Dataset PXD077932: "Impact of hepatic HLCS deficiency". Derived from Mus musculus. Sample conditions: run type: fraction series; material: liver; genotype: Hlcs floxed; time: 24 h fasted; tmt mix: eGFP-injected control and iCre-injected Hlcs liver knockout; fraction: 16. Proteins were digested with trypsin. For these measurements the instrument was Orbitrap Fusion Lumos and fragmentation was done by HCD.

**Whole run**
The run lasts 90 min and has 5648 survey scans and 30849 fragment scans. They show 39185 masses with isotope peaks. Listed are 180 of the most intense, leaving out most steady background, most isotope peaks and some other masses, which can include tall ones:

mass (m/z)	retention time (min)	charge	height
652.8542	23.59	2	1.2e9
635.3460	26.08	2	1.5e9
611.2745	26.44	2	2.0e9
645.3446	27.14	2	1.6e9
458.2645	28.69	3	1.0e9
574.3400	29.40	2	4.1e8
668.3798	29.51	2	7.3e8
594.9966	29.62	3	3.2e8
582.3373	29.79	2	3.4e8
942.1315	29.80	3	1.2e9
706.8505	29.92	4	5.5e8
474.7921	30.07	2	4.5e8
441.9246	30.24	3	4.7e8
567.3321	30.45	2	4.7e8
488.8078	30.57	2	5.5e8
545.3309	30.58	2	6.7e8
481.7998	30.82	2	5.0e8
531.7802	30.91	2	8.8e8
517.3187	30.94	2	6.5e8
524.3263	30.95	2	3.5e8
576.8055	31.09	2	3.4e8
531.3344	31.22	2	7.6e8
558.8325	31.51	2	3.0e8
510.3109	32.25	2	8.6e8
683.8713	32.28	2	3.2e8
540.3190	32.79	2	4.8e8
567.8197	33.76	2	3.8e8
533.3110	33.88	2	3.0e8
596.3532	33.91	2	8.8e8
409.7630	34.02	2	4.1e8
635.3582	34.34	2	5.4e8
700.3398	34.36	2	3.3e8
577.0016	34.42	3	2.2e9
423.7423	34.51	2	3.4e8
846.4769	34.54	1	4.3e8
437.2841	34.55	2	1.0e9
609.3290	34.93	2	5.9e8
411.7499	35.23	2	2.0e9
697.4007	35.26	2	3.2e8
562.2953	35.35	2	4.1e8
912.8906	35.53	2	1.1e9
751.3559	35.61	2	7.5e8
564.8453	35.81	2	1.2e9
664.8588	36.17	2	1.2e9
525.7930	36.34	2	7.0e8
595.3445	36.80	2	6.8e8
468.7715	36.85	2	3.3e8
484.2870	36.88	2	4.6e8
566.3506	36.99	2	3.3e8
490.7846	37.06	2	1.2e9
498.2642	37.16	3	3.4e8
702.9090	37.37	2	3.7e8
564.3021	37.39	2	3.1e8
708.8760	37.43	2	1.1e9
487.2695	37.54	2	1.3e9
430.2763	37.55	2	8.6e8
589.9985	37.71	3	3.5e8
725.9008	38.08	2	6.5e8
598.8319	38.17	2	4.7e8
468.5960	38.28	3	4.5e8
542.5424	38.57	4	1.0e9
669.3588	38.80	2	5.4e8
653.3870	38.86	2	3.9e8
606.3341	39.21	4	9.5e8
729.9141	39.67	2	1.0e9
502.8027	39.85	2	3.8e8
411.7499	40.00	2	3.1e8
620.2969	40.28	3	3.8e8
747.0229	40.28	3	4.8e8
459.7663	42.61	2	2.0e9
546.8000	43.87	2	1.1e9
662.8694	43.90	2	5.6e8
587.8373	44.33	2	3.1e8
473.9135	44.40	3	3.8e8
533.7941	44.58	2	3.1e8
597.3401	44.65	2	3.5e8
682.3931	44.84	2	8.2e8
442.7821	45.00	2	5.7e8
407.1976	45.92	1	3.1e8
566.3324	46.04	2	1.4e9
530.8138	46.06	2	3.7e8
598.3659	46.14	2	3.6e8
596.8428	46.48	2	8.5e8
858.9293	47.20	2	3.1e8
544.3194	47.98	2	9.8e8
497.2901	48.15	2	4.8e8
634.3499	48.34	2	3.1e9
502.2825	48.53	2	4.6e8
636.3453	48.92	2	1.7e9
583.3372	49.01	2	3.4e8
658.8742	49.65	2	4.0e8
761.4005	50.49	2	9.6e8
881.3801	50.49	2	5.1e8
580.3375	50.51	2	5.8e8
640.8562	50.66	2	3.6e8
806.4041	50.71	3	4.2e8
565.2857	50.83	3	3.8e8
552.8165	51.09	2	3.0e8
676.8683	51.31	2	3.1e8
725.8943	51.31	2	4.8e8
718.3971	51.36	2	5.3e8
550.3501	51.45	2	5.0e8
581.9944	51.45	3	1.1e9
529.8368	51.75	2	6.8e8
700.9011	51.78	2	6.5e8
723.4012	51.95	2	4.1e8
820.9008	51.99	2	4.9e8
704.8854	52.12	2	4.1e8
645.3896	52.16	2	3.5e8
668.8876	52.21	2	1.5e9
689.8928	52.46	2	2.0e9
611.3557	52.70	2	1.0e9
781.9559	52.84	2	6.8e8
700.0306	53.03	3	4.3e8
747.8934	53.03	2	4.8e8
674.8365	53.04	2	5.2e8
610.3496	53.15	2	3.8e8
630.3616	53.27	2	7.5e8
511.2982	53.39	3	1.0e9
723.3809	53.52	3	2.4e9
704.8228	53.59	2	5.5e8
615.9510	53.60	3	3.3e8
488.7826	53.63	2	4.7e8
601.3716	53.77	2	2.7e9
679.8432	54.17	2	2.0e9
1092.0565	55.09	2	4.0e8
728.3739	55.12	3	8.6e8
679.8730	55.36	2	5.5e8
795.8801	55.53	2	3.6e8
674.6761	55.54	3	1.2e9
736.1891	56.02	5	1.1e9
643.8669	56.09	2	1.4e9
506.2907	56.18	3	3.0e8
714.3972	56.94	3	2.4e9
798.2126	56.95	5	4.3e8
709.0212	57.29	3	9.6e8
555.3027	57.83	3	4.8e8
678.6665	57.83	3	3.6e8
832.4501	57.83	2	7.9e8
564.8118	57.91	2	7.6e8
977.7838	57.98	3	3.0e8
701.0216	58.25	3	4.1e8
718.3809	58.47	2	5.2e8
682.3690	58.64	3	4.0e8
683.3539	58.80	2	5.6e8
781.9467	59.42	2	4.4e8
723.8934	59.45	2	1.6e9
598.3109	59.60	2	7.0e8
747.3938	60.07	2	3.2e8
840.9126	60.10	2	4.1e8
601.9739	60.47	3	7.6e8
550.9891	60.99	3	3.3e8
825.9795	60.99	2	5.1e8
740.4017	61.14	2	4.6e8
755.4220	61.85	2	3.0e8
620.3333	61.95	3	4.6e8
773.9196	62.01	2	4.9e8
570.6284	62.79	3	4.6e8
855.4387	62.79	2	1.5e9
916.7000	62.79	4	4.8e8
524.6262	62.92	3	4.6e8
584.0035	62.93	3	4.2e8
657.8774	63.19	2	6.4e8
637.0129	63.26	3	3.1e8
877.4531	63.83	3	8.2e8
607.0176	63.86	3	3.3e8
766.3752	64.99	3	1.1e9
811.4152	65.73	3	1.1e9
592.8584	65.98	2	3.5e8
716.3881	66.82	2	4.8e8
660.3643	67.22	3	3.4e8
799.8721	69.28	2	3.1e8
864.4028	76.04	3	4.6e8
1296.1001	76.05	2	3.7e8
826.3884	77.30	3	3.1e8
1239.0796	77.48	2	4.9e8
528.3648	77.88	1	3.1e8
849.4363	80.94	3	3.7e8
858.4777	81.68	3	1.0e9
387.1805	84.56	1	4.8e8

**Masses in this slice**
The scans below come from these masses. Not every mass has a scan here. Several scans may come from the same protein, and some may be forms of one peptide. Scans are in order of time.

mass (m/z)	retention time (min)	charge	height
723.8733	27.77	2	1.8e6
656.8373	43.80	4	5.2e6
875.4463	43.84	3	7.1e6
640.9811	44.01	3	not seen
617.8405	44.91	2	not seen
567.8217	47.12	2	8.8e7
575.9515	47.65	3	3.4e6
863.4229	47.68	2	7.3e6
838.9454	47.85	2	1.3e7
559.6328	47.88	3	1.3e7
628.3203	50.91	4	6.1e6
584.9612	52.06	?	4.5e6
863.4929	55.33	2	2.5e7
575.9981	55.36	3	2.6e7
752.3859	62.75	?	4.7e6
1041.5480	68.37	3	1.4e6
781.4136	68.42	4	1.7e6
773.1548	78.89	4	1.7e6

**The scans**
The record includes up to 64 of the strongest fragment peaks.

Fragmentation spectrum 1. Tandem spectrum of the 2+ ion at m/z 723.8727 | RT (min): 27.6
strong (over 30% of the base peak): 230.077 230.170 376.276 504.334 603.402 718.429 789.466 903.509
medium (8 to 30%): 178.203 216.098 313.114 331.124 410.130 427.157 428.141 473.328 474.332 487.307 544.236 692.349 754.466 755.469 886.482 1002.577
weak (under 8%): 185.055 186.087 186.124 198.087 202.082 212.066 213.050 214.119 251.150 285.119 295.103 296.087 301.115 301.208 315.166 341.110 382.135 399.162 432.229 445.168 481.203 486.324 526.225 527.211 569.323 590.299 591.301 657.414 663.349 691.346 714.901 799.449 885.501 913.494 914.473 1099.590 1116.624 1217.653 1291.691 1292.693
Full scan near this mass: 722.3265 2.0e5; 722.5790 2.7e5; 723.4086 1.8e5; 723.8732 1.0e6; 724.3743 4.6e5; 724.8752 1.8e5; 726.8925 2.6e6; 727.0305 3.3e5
Putative peptide: DNTNVNADVQK(+229.16)
Match probability: 99%
What each peak is: 376.276 [y(1)], 504.334 [y(2)], 603.402 [y(3)], 718.429 [y(4)], 789.466 [y(5)], 903.509 [y(6)], 1002.577 [y(7)], 1116.624 [y(8)], 230.077 [b(2)], 331.124 [b(3)], 445.168 [b(4)], 544.236 [b(5)], 486.324 [y(2)-H2O], 487.307 [y(2)-NH3], 885.501 [y(6)-H2O], 886.482 [y(6)-NH3], 1099.590 [y(8)-NH3], 212.066 [b(2)-H2O], 213.050 [b(2)-NH3], 313.114 [b(3)-H2O], 427.157 [b(4)-H2O], 428.141 [b(4)-NH3], 526.225 [b(5)-H2O], 527.211 [b(5)-NH3], 202.082 [a(2)], 186.087 [int. NA], 186.124 [int. NV-CO], 198.087 [int. NT-H2O], 214.119 [int. NV], 216.098 [int. NT], 301.115 [int. NAD], 315.166 [int. TNV], 230.170 [cleaved tag]

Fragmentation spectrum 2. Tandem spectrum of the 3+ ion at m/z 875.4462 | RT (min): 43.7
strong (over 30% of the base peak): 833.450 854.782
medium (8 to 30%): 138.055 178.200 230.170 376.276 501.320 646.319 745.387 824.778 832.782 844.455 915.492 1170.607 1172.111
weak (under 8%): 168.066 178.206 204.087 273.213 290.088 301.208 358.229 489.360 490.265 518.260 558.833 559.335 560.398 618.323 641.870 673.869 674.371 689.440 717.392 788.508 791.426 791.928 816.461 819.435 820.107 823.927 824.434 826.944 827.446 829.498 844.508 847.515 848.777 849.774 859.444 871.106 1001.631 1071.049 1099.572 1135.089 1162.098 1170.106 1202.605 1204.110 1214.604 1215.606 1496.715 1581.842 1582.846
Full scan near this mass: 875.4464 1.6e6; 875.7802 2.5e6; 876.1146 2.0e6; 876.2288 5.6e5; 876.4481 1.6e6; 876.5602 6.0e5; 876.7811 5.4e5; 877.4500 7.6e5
Putative peptide: (+229.16)-AGC(+57.02)QVVAPSDM(+15.99)M(+15.99)DGRVEAIK(+229.16)
Match probability: 99%
What each peak is: 376.276 [y(1)], 489.360 [y(2)], 560.398 [y(3)], 689.440 [y(4)], 788.508 [y(5)], 1001.631 [y(7)], 501.320 [y(7) 2+], 558.833 [y(8) 2+], 301.208 [b(1)], 358.229 [b(2)], 518.260 [b(3)], 646.319 [b(4)], 745.387 [b(5)], 844.455 [b(6)], 915.492 [b(7)], 1099.572 [b(9)], 1214.604 [b(10)], 273.213 [a(1)], 490.265 [a(3)], 618.323 [a(4)], 717.392 [a(5)], 816.461 [a(6)], 230.170 [cleaved tag], 559.335 [y(8) 2+ isotope], 1215.606 [b(10) isotope]

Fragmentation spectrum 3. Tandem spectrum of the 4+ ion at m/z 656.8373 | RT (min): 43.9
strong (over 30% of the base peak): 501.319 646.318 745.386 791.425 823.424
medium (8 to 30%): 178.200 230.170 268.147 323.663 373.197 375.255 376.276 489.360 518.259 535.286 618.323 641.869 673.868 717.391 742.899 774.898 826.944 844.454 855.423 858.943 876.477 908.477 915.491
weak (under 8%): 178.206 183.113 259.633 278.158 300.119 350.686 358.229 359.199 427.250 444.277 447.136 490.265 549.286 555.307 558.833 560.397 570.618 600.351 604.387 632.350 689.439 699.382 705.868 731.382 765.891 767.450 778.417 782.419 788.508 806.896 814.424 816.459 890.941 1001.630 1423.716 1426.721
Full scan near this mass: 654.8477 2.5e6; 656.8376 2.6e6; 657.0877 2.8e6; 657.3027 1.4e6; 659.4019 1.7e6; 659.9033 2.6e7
Same neutral mass as scan 2, at another charge and at about the same time. Recurring here: scan 2's y(1), y(2), y(3), y(4), y(5), y(7), y(7) 2+ and y(8) 2+.
Putative peptide: (+229.16)-AGC(+57.02)QVVAPSDM(+15.99)M(+15.99)DGRVEAIK(+229.16)
Match probability: 99%
What each peak is: 376.276 [y(1)], 489.360 [y(2)], 560.397 [y(3)], 689.439 [y(4)], 788.508 [y(5)], 1001.630 [y(7)], 501.319 [y(7) 2+], 558.833 [y(8) 2+], 632.350 [y(9) 2+], 705.868 [y(10) 2+], 806.896 [y(12) 2+], 855.423 [y(13) 2+], 570.618 [y(13) 3+], 890.941 [y(14) 2+], 358.229 [b(2)], 518.259 [b(3)], 646.318 [b(4)], 745.386 [b(5)], 844.454 [b(6)], 915.491 [b(7)], 600.351 [y(9)-CH4SO 2+], 673.868 [y(10)-CH4SO 2+], 774.898 [y(12)-CH4SO 2+], 823.424 [y(13)-CH4SO 2+], 858.943 [y(14)-CH4SO 2+], 490.265 [a(3)], 618.323 [a(4)], 717.391 [a(5)], 816.459 [a(6)], 300.119 [int. PSD], 230.170 [cleaved tag]

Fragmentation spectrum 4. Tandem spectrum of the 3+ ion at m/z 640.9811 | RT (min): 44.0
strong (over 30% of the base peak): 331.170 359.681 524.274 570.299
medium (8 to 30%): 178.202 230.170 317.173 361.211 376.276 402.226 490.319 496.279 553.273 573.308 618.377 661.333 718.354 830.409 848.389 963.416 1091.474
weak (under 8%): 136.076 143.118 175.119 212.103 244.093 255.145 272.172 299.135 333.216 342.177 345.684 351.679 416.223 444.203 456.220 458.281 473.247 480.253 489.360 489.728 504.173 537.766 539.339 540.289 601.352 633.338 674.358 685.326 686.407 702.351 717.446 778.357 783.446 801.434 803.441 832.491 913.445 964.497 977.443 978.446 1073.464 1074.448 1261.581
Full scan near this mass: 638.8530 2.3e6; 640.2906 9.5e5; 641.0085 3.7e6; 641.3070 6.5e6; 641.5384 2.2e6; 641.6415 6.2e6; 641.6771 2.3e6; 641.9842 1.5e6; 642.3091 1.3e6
Putative peptide: no peptide assigned
Some peaks fit a peptide that may have been co-isolated: (+229.16)-MYHGIQDYDPNSPR [z=3] - 175.119 [y(1)], 272.172 [y(2)], 473.247 [y(4)], 524.274 [b(2)], 570.299 [y(5)], 661.333 [b(3)], 685.326 [y(6)], 718.354 [b(4)], 848.389 [y(7)], 963.416 [y(8)], 1091.474 [y(9)], 1261.581 [y(11)]

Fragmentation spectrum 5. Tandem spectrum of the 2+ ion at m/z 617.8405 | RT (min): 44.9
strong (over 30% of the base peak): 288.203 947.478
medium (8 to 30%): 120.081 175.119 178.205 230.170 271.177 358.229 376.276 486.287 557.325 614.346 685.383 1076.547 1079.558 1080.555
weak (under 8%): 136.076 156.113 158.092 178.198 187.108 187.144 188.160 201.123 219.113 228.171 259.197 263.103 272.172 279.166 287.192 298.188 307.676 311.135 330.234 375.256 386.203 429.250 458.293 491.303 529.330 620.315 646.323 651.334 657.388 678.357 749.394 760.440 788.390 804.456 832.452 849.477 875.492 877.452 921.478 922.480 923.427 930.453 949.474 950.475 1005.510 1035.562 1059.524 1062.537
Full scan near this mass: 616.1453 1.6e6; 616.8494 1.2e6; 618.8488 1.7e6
Putative peptide: (+229.16)-GAQAGAFDLR
Match probability: 99%
What each peak is: 175.119 [y(1)], 288.203 [y(2)], 678.357 [y(6)], 749.394 [y(7)], 877.452 [y(8)], 287.192 [b(1)], 358.229 [b(2)], 486.287 [b(3)], 557.325 [b(4)], 614.346 [b(5)], 685.383 [b(6)], 832.452 [b(7)], 947.478 [b(8)], 158.092 [y(1)-NH3], 271.177 [y(2)-NH3], 386.203 [y(3)-NH3], 930.453 [b(8)-NH3], 259.197 [a(1)], 330.234 [a(2)], 458.293 [a(3)], 529.330 [a(4)], 657.388 [a(6)], 804.456 [a(7)], 219.113 [int. AF], 263.103 [int. FD], 120.081 [Imm-F], 230.170 [cleaved tag]

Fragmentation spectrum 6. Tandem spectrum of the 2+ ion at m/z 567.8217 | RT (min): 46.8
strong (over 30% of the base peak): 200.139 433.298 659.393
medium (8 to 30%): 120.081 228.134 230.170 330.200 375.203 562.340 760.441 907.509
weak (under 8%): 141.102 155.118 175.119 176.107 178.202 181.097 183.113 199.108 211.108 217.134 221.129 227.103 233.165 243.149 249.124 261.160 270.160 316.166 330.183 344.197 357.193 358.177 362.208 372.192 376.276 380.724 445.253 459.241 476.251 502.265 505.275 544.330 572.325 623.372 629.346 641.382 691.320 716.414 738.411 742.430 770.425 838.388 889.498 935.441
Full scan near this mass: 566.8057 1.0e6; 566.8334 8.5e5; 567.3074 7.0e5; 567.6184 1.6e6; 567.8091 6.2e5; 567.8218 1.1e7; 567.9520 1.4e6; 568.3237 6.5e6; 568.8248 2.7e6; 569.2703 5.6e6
Putative peptide: NLFTPEGK(+229.16)
Match probability: 99%
What each peak is: 376.276 [y(1)], 433.298 [y(2)], 562.340 [y(3)], 659.393 [y(4)], 330.200 [y(4) 2+], 760.441 [y(5)], 380.724 [y(5) 2+], 907.509 [y(6)], 228.134 [b(2)], 375.203 [b(3)], 476.251 [b(4)], 544.330 [y(3)-H2O], 641.382 [y(4)-H2O], 742.430 [y(5)-H2O], 889.498 [y(6)-H2O], 445.253 [y(6)-H2O 2+], 211.108 [b(2)-NH3], 357.193 [b(3)-H2O], 358.177 [b(3)-NH3], 200.139 [a(2)], 181.097 [int. TP-H2O], 199.108 [int. TP], 221.129 [int. FT-CO], 227.103 [int. PE], 233.165 [int. LF-CO], 249.124 [int. FT], 261.160 [int. LF], 344.197 [int. LFT-H2O], 362.208 [int. LFT], 120.081 [Imm-F], 230.170 [cleaved tag]

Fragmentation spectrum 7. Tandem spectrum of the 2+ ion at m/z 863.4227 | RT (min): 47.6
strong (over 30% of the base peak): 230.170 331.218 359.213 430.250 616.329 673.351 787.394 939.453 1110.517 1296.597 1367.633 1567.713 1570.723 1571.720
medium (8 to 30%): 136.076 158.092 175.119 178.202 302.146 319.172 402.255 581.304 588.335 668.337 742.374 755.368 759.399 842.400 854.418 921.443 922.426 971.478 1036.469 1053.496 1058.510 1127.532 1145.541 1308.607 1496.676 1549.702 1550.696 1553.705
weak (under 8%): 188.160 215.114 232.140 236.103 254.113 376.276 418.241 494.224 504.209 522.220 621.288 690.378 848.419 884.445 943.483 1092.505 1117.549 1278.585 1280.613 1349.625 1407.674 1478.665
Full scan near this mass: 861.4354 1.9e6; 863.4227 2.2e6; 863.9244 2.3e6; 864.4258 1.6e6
Putative peptide: (+229.16)-EAWGNPSSSYVSGR
Match probability: 99%
What each peak is: 175.119 [y(1)], 232.140 [y(2)], 319.172 [y(3)], 418.241 [y(4)], 581.304 [y(5)], 668.337 [y(6)], 755.368 [y(7)], 842.400 [y(8)], 939.453 [y(9)], 1053.496 [y(10)], 1110.517 [y(11)], 1296.597 [y(12)], 1367.633 [y(13)], 359.213 [b(1)], 430.250 [b(2)], 616.329 [b(3)], 673.351 [b(4)], 787.394 [b(5)], 884.445 [b(6)], 971.478 [b(7)], 1058.510 [b(8)], 1145.541 [b(9)], 1308.607 [b(10)], 1407.674 [b(11)], 158.092 [y(1)-NH3], 215.114 [y(2)-NH3], 302.146 [y(3)-NH3], 921.443 [y(9)-H2O], 922.426 [y(9)-NH3], 1036.469 [y(10)-NH3], 1092.505 [y(11)-H2O], 1278.585 [y(12)-H2O], 1349.625 [y(13)-H2O], 1127.532 [b(9)-H2O], 331.218 [a(1)], 402.255 [a(2)], 588.335 [a(3)], 759.399 [a(5)], 943.483 [a(7)], 1117.549 [a(9)], 1280.613 [a(10)], 854.418 [prec-H2O 2+], 522.220 [int. PSSSY], 621.288 [int. PSSSYV], 136.076 [Imm-Y], 230.170 [cleaved tag]

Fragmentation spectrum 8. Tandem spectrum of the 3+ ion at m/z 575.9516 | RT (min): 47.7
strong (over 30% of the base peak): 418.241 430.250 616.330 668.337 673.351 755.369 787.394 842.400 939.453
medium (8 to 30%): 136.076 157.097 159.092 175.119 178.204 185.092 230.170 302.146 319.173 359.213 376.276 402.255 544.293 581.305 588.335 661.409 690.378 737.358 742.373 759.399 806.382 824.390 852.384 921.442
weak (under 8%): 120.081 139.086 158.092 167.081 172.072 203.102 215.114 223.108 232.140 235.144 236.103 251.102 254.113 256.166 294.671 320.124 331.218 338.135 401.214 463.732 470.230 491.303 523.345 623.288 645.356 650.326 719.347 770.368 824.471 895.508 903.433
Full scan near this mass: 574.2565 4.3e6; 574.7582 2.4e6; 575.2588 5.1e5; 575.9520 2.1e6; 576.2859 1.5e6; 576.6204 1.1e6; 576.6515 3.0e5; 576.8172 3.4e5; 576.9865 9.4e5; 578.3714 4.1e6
The same neutral mass as scan 7, in a different charge state and at about the same time. Recurring here: scan 7's y(2), y(3), y(4), y(5), y(6), y(7), y(8) and y(9).
Putative peptide: (+229.16)-EAWGNPSSSYVSGR
Match probability: 99%
What each peak is: 175.119 [y(1)], 232.140 [y(2)], 319.173 [y(3)], 418.241 [y(4)], 581.305 [y(5)], 668.337 [y(6)], 755.369 [y(7)], 842.400 [y(8)], 939.453 [y(9)], 470.230 [y(9) 2+], 359.213 [b(1)], 430.250 [b(2)], 616.330 [b(3)], 673.351 [b(4)], 787.394 [b(5)], 158.092 [y(1)-NH3], 215.114 [y(2)-NH3], 302.146 [y(3)-NH3], 401.214 [y(4)-NH3], 650.326 [y(6)-H2O], 737.358 [y(7)-H2O], 824.390 [y(8)-H2O], 921.442 [y(9)-H2O], 770.368 [b(5)-NH3], 331.218 [a(1)], 402.255 [a(2)], 588.335 [a(3)], 645.356 [a(4)], 759.399 [a(5)], 157.097 [int. PS-CO], 167.081 [int. PS-H2O], 172.072 [int. GN], 185.092 [int. PS], 223.108 [int. SY-CO], 251.102 [int. SY], 320.124 [int. SSY-H2O], 338.135 [int. SSY], 136.076 [Imm-Y], 159.092 [Imm-W], 230.170 [cleaved tag]

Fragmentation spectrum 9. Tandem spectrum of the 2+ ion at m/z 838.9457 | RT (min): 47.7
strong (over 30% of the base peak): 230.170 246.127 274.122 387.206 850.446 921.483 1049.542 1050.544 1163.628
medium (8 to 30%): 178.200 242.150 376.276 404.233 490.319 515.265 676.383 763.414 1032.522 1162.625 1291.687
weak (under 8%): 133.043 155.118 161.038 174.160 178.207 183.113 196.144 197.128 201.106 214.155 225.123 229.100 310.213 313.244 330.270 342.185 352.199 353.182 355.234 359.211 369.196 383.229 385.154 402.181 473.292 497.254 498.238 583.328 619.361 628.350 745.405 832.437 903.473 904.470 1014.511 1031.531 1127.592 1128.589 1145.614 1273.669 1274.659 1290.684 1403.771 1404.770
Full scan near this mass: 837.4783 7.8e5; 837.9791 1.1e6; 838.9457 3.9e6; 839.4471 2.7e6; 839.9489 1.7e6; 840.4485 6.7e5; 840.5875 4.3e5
Putative peptide: C(+57.02)LLQIQASSGENK(+229.16)
Match probability: 99%
What each peak is: 376.276 [y(1)], 490.319 [y(2)], 619.361 [y(3)], 676.383 [y(4)], 763.414 [y(5)], 850.446 [y(6)], 921.483 [y(7)], 1049.542 [y(8)], 1162.625 [y(9)], 1290.684 [y(10)], 1403.771 [y(11)], 274.122 [b(2)], 387.206 [b(3)], 515.265 [b(4)], 628.350 [b(5)], 473.292 [y(2)-NH3], 745.405 [y(5)-H2O], 832.437 [y(6)-H2O], 903.473 [y(7)-H2O], 1031.531 [y(8)-H2O], 1032.522 [y(8)-NH3], 1273.669 [y(10)-NH3], 369.196 [b(3)-H2O], 497.254 [b(4)-H2O], 498.238 [b(4)-NH3], 133.043 [a(1)], 246.127 [a(2)], 359.211 [a(3)], 214.155 [int. LQ-CO], 242.150 [int. LQ], 355.234 [int. LLQ], 230.170 [cleaved tag]

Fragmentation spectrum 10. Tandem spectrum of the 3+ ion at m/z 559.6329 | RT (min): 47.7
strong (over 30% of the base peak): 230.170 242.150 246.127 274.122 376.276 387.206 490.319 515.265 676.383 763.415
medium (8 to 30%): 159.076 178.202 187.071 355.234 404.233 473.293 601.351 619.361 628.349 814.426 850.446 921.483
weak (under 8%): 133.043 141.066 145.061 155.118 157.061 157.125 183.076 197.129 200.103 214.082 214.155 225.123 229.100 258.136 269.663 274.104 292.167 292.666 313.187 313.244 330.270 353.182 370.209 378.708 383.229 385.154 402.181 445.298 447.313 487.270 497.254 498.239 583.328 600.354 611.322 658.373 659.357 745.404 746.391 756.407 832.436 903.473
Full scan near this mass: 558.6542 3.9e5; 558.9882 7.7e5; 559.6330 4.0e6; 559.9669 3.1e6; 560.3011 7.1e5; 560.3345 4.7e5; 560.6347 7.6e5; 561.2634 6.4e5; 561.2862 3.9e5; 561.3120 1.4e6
Same neutral mass as scan 9, at another charge and at about the same time. The peaks in common include scan 9's b(5), y(1), y(2), y(3), y(4), y(5), y(6) and y(7).
Putative peptide: C(+57.02)LLQIQASSGENK(+229.16)
Match probability: 99%
What each peak is: 376.276 [y(1)], 490.319 [y(2)], 619.361 [y(3)], 676.383 [y(4)], 763.415 [y(5)], 850.446 [y(6)], 921.483 [y(7)], 274.122 [b(2)], 387.206 [b(3)], 515.265 [b(4)], 628.349 [b(5)], 756.407 [b(6)], 473.293 [y(2)-NH3], 601.351 [y(3)-H2O], 658.373 [y(4)-H2O], 659.357 [y(4)-NH3], 745.404 [y(5)-H2O], 746.391 [y(5)-NH3], 832.436 [y(6)-H2O], 903.473 [y(7)-H2O], 497.254 [b(4)-H2O], 498.239 [b(4)-NH3], 611.322 [b(5)-NH3], 133.043 [a(1)], 246.127 [a(2)], 487.270 [a(4)], 600.354 [a(5)], 141.066 [int. AS-H2O], 145.061 [int. SG], 159.076 [int. AS], 187.071 [int. GE], 200.103 [int. QA], 214.155 [int. LQ-CO], 242.150 [int. LQ], 274.104 [int. SGE], 313.187 [int. IQA], 355.234 [int. LLQ], 370.209 [int. QIQ], 230.170 [cleaved tag]

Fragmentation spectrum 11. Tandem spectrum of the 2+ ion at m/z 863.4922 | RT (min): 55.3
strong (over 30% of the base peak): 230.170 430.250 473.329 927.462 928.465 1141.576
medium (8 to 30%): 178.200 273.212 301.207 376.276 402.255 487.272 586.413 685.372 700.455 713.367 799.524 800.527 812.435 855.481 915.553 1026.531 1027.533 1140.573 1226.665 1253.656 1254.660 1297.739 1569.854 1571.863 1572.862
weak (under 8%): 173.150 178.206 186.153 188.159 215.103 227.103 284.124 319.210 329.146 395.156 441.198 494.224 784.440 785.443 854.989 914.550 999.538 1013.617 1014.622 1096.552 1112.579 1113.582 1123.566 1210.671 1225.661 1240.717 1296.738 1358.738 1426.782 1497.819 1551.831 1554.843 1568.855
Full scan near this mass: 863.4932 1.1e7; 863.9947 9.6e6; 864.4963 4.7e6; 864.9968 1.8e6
Putative peptide: (+229.16)-AEGPEVDVNLPK(+229.16)
Match probability: 99%
What each peak is: 376.276 [y(1)], 473.329 [y(2)], 586.413 [y(3)], 700.455 [y(4)], 799.524 [y(5)], 914.550 [y(6)], 1013.617 [y(7)], 1296.738 [y(10)], 301.207 [b(1)], 430.250 [b(2)], 487.272 [b(3)], 713.367 [b(5)], 812.435 [b(6)], 927.462 [b(7)], 1026.531 [b(8)], 1140.573 [b(9)], 1253.656 [b(10)], 273.212 [a(1)], 402.255 [a(2)], 685.372 [a(5)], 784.440 [a(6)], 1112.579 [a(9)], 1225.661 [a(10)], 215.103 [int. VD], 227.103 [int. PE], 284.124 [int. EGP], 329.146 [int. DVN], 441.198 [int. PEVD], 230.170 [cleaved tag], 800.527 [y(5) isotope], 915.553 [y(6) isotope], 928.465 [b(7) isotope]

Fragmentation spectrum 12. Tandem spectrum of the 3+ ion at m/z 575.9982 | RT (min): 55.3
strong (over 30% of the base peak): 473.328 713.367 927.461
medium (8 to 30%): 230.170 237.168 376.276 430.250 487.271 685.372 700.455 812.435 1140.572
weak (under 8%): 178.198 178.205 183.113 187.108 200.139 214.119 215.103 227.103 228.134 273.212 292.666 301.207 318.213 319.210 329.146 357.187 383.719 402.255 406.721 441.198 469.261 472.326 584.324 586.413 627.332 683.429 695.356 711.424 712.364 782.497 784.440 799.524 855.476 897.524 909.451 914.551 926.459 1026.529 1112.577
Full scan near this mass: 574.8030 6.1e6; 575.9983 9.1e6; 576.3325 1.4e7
The same neutral mass as scan 11, at another charge and at about the same time. The peaks in common include scan 11's b(8), b(9), y(1), y(2), y(3), y(4), y(5) and y(6).
Putative peptide: (+229.16)-AEGPEVDVNLPK(+229.16)
Match probability: 99%
What each peak is: 376.276 [y(1)], 473.328 [y(2)], 237.168 [y(2) 2+], 586.413 [y(3)], 700.455 [y(4)], 799.524 [y(5)], 914.551 [y(6)], 301.207 [b(1)], 430.250 [b(2)], 487.271 [b(3)], 584.324 [b(4)], 713.367 [b(5)], 812.435 [b(6)], 927.461 [b(7)], 1026.529 [b(8)], 1140.572 [b(9)], 683.429 [y(4)-NH3], 782.497 [y(5)-NH3], 897.524 [y(6)-NH3], 469.261 [b(3)-H2O], 695.356 [b(5)-H2O], 909.451 [b(7)-H2O], 273.212 [a(1)], 402.255 [a(2)], 685.372 [a(5)], 784.440 [a(6)], 1112.577 [a(9)], 187.108 [int. VD-CO], 200.139 [int. NL-CO], 214.119 [int. VN], 215.103 [int. VD], 227.103 [int. PE], 228.134 [int. NL], 329.146 [int. DVN], 441.198 [int. PEVD], 230.170 [cleaved tag]

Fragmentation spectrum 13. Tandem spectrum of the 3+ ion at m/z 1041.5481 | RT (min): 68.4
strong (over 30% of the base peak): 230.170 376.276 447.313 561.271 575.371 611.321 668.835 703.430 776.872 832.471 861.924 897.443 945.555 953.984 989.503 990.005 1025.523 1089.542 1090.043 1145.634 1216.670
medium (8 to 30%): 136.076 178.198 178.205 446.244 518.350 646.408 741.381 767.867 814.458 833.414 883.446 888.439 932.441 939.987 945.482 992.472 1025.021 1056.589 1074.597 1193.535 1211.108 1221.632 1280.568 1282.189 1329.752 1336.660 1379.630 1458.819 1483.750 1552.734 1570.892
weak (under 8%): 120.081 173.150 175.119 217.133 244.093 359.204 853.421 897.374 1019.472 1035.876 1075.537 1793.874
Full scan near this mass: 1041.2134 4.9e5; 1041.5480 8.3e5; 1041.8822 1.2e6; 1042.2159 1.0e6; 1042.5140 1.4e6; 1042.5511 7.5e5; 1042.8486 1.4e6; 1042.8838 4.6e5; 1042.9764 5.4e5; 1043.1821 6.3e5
Putative peptide: (+229.16)-SEDSTK(+229.16)DDTDLGALAAEIEGAGAAK(+229.16)
Match probability: 99%
What each peak is: 376.276 [y(1)], 447.313 [y(2)], 518.350 [y(3)], 575.371 [y(4)], 646.408 [y(5)], 703.430 [y(6)], 832.471 [y(7)], 945.555 [y(8)], 1074.597 [y(9)], 1145.634 [y(10)], 1216.670 [y(11)], 1329.752 [y(12)], 1570.892 [y(15)], 446.244 [b(2)], 561.271 [b(3)], 1221.632 [b(7)], 611.321 [b(7) 2+], 1336.660 [b(8)], 668.835 [b(8) 2+], 1552.734 [b(10)], 776.872 [b(10) 2+], 833.414 [b(11) 2+], 861.924 [b(12) 2+], 1793.874 [b(13)], 897.443 [b(13) 2+], 953.984 [b(14) 2+], 989.503 [b(15) 2+], 1025.021 [b(16) 2+], 1089.542 [b(17) 2+], 814.458 [y(7)-H2O], 1056.589 [y(9)-H2O], 767.867 [b(10)-H2O 2+], 888.439 [b(13)-H2O 2+], 1035.876 [prec-NH3 3+], 230.170 [cleaved tag], 990.005 [b(15) 2+ isotope], 1025.523 [b(16) 2+ isotope], 1090.043 [b(17) 2+ isotope]

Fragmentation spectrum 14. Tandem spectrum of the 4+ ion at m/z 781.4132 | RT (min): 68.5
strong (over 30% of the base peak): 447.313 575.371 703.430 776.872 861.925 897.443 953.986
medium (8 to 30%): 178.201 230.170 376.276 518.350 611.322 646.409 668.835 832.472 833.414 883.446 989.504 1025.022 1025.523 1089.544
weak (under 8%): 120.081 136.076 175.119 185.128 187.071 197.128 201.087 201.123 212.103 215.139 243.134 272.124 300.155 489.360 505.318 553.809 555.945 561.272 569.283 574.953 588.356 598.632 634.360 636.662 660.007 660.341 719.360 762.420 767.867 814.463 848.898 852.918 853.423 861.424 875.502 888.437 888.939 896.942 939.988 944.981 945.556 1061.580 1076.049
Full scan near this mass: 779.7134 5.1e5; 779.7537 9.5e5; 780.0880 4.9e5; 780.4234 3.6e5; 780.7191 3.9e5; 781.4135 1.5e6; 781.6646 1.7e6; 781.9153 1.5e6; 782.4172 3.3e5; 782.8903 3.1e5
The same neutral mass as scan 13, in a different charge state and at about the same time. Recurring here: scan 13's y(1), y(2), y(3), y(4), y(5), y(6), y(7) and y(8).
Putative peptide: (+229.16)-SEDSTK(+229.16)DDTDLGALAAEIEGAGAAK(+229.16)
Match probability: 99%
What each peak is: 376.276 [y(1)], 447.313 [y(2)], 518.350 [y(3)], 575.371 [y(4)], 646.409 [y(5)], 703.430 [y(6)], 832.472 [y(7)], 945.556 [y(8)], 561.272 [b(3)], 553.809 [b(6) 2+], 611.322 [b(7) 2+], 668.835 [b(8) 2+], 719.360 [b(9) 2+], 776.872 [b(10) 2+], 833.414 [b(11) 2+], 861.925 [b(12) 2+], 897.443 [b(13) 2+], 953.986 [b(14) 2+], 989.504 [b(15) 2+], 1025.022 [b(16) 2+], 1089.544 [b(17) 2+], 814.463 [y(7)-H2O], 767.867 [b(10)-H2O 2+], 852.918 [b(12)-H2O 2+], 888.437 [b(13)-H2O 2+], 944.981 [b(14)-H2O 2+], 185.128 [int. AL], 187.071 [int. EG], 201.087 [int. AE], 215.139 [int. EI-CO], 243.134 [int. EI], 272.124 [int. AAE], 300.155 [int. IEG], 230.170 [cleaved tag], 853.423 [b(12)-H2O 2+ isotope], 888.939 [b(13)-H2O 2+ isotope], 1025.523 [b(16) 2+ isotope]

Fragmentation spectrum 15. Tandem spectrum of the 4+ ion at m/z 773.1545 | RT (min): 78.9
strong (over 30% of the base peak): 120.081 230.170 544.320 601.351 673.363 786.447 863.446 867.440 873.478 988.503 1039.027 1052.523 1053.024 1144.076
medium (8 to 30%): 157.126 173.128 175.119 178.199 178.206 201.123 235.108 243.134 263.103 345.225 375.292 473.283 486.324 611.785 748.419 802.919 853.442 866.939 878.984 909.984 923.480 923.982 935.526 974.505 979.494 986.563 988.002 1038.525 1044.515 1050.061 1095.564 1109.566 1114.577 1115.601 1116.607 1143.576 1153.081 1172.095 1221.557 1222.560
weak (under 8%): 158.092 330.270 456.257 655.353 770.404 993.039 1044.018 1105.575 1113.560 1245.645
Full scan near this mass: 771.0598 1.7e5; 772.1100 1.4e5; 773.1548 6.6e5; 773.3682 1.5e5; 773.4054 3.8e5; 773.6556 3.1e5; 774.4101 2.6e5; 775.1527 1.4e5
Putative peptide: K(+229.16)QDFDENDILRELEELSLEAQGIR
Match probability: 98%
What each peak is: 175.119 [y(1)], 345.225 [y(3)], 473.283 [y(4)], 544.320 [y(5)], 673.363 [y(6)], 786.447 [y(7)], 873.478 [y(8)], 986.563 [y(9)], 1115.601 [y(10)], 486.324 [b(2)], 601.351 [b(3)], 748.419 [b(4)], 863.446 [b(5)], 1221.557 [b(8)], 866.939 [b(12) 2+], 923.480 [b(13) 2+], 988.002 [b(14) 2+], 1052.523 [b(15) 2+], 158.092 [y(1)-NH3], 456.257 [y(4)-NH3], 655.353 [y(6)-H2O], 1105.575 [y(19)-NH3 2+], 979.494 [b(14)-NH3 2+], 1044.018 [b(15)-NH3 2+], 1143.576 [b(17)-H2O 2+], 1144.076 [b(17)-NH3 2+], 330.270 [a(1)], 173.128 [int. LS-CO], 201.123 [int. LS], 235.108 [int. DF-CO], 243.134 [int. EL], 263.103 [int. DF], 120.081 [Imm-F], 230.170 [cleaved tag], 867.440 [b(12) 2+ isotope], 923.982 [b(13) 2+ isotope], 1044.515 [b(15)-NH3 2+ isotope], 1116.607 [y(10) isotope], 1222.560 [b(8) isotope]

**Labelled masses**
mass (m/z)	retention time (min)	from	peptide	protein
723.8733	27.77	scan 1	DNTNVNADVQK(+229.16)	Mib1
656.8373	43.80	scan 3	(+229.16)-AGC(+57.02)QVVAPSDM(+15.99)M(+15.99)DGRVEAIK(+229.16)	Alad
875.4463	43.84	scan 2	(+229.16)-AGC(+57.02)QVVAPSDM(+15.99)M(+15.99)DGRVEAIK(+229.16)	Alad
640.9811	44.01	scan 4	unlabelled	-
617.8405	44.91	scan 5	(+229.16)-GAQAGAFDLR	Alad
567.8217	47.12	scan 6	NLFTPEGK(+229.16)	Slc25a20
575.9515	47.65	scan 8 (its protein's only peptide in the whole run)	(+229.16)-EAWGNPSSSYVSGR	Scly (rests on one peptide)
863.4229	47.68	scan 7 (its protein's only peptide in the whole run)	(+229.16)-EAWGNPSSSYVSGR	Scly (rests on one peptide)
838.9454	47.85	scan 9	C(+57.02)LLQIQASSGENK(+229.16)	Slc25a20
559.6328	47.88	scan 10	C(+57.02)LLQIQASSGENK(+229.16)	Slc25a20
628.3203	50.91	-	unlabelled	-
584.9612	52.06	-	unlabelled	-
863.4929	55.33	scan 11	(+229.16)-AEGPEVDVNLPK(+229.16)	Ahnak
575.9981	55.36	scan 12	(+229.16)-AEGPEVDVNLPK(+229.16)	Ahnak
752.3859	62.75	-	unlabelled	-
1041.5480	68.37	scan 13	(+229.16)-SEDSTK(+229.16)DDTDLGALAAEIEGAGAAK(+229.16)	Eif5b
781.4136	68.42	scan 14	(+229.16)-SEDSTK(+229.16)DDTDLGALAAEIEGAGAAK(+229.16)	Eif5b
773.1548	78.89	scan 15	K(+229.16)QDFDENDILRELEELSLEAQGIR	Eif5b

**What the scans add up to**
- Scans 2, 3 and 5: 2 peptides of Delta-aminolevulinic acid dehydratase (Alad, P10518). These scans cover residues 160-179 and 288-297 of its 330 residues.
- Scans 6, 9 and 10: 2 peptides of Mitochondrial carnitine/acylcarnitine carrier protein (Slc25a20, Q9Z2Z6). These scans cover residues 136-148 and 195-202 of its 301 residues.
- Scans 13, 14 and 15: 2 peptides of Eukaryotic translation initiation factor 5B (Eif5b, Q05D44). These scans cover residues 9-33 and 50-73 of its 1216 residues.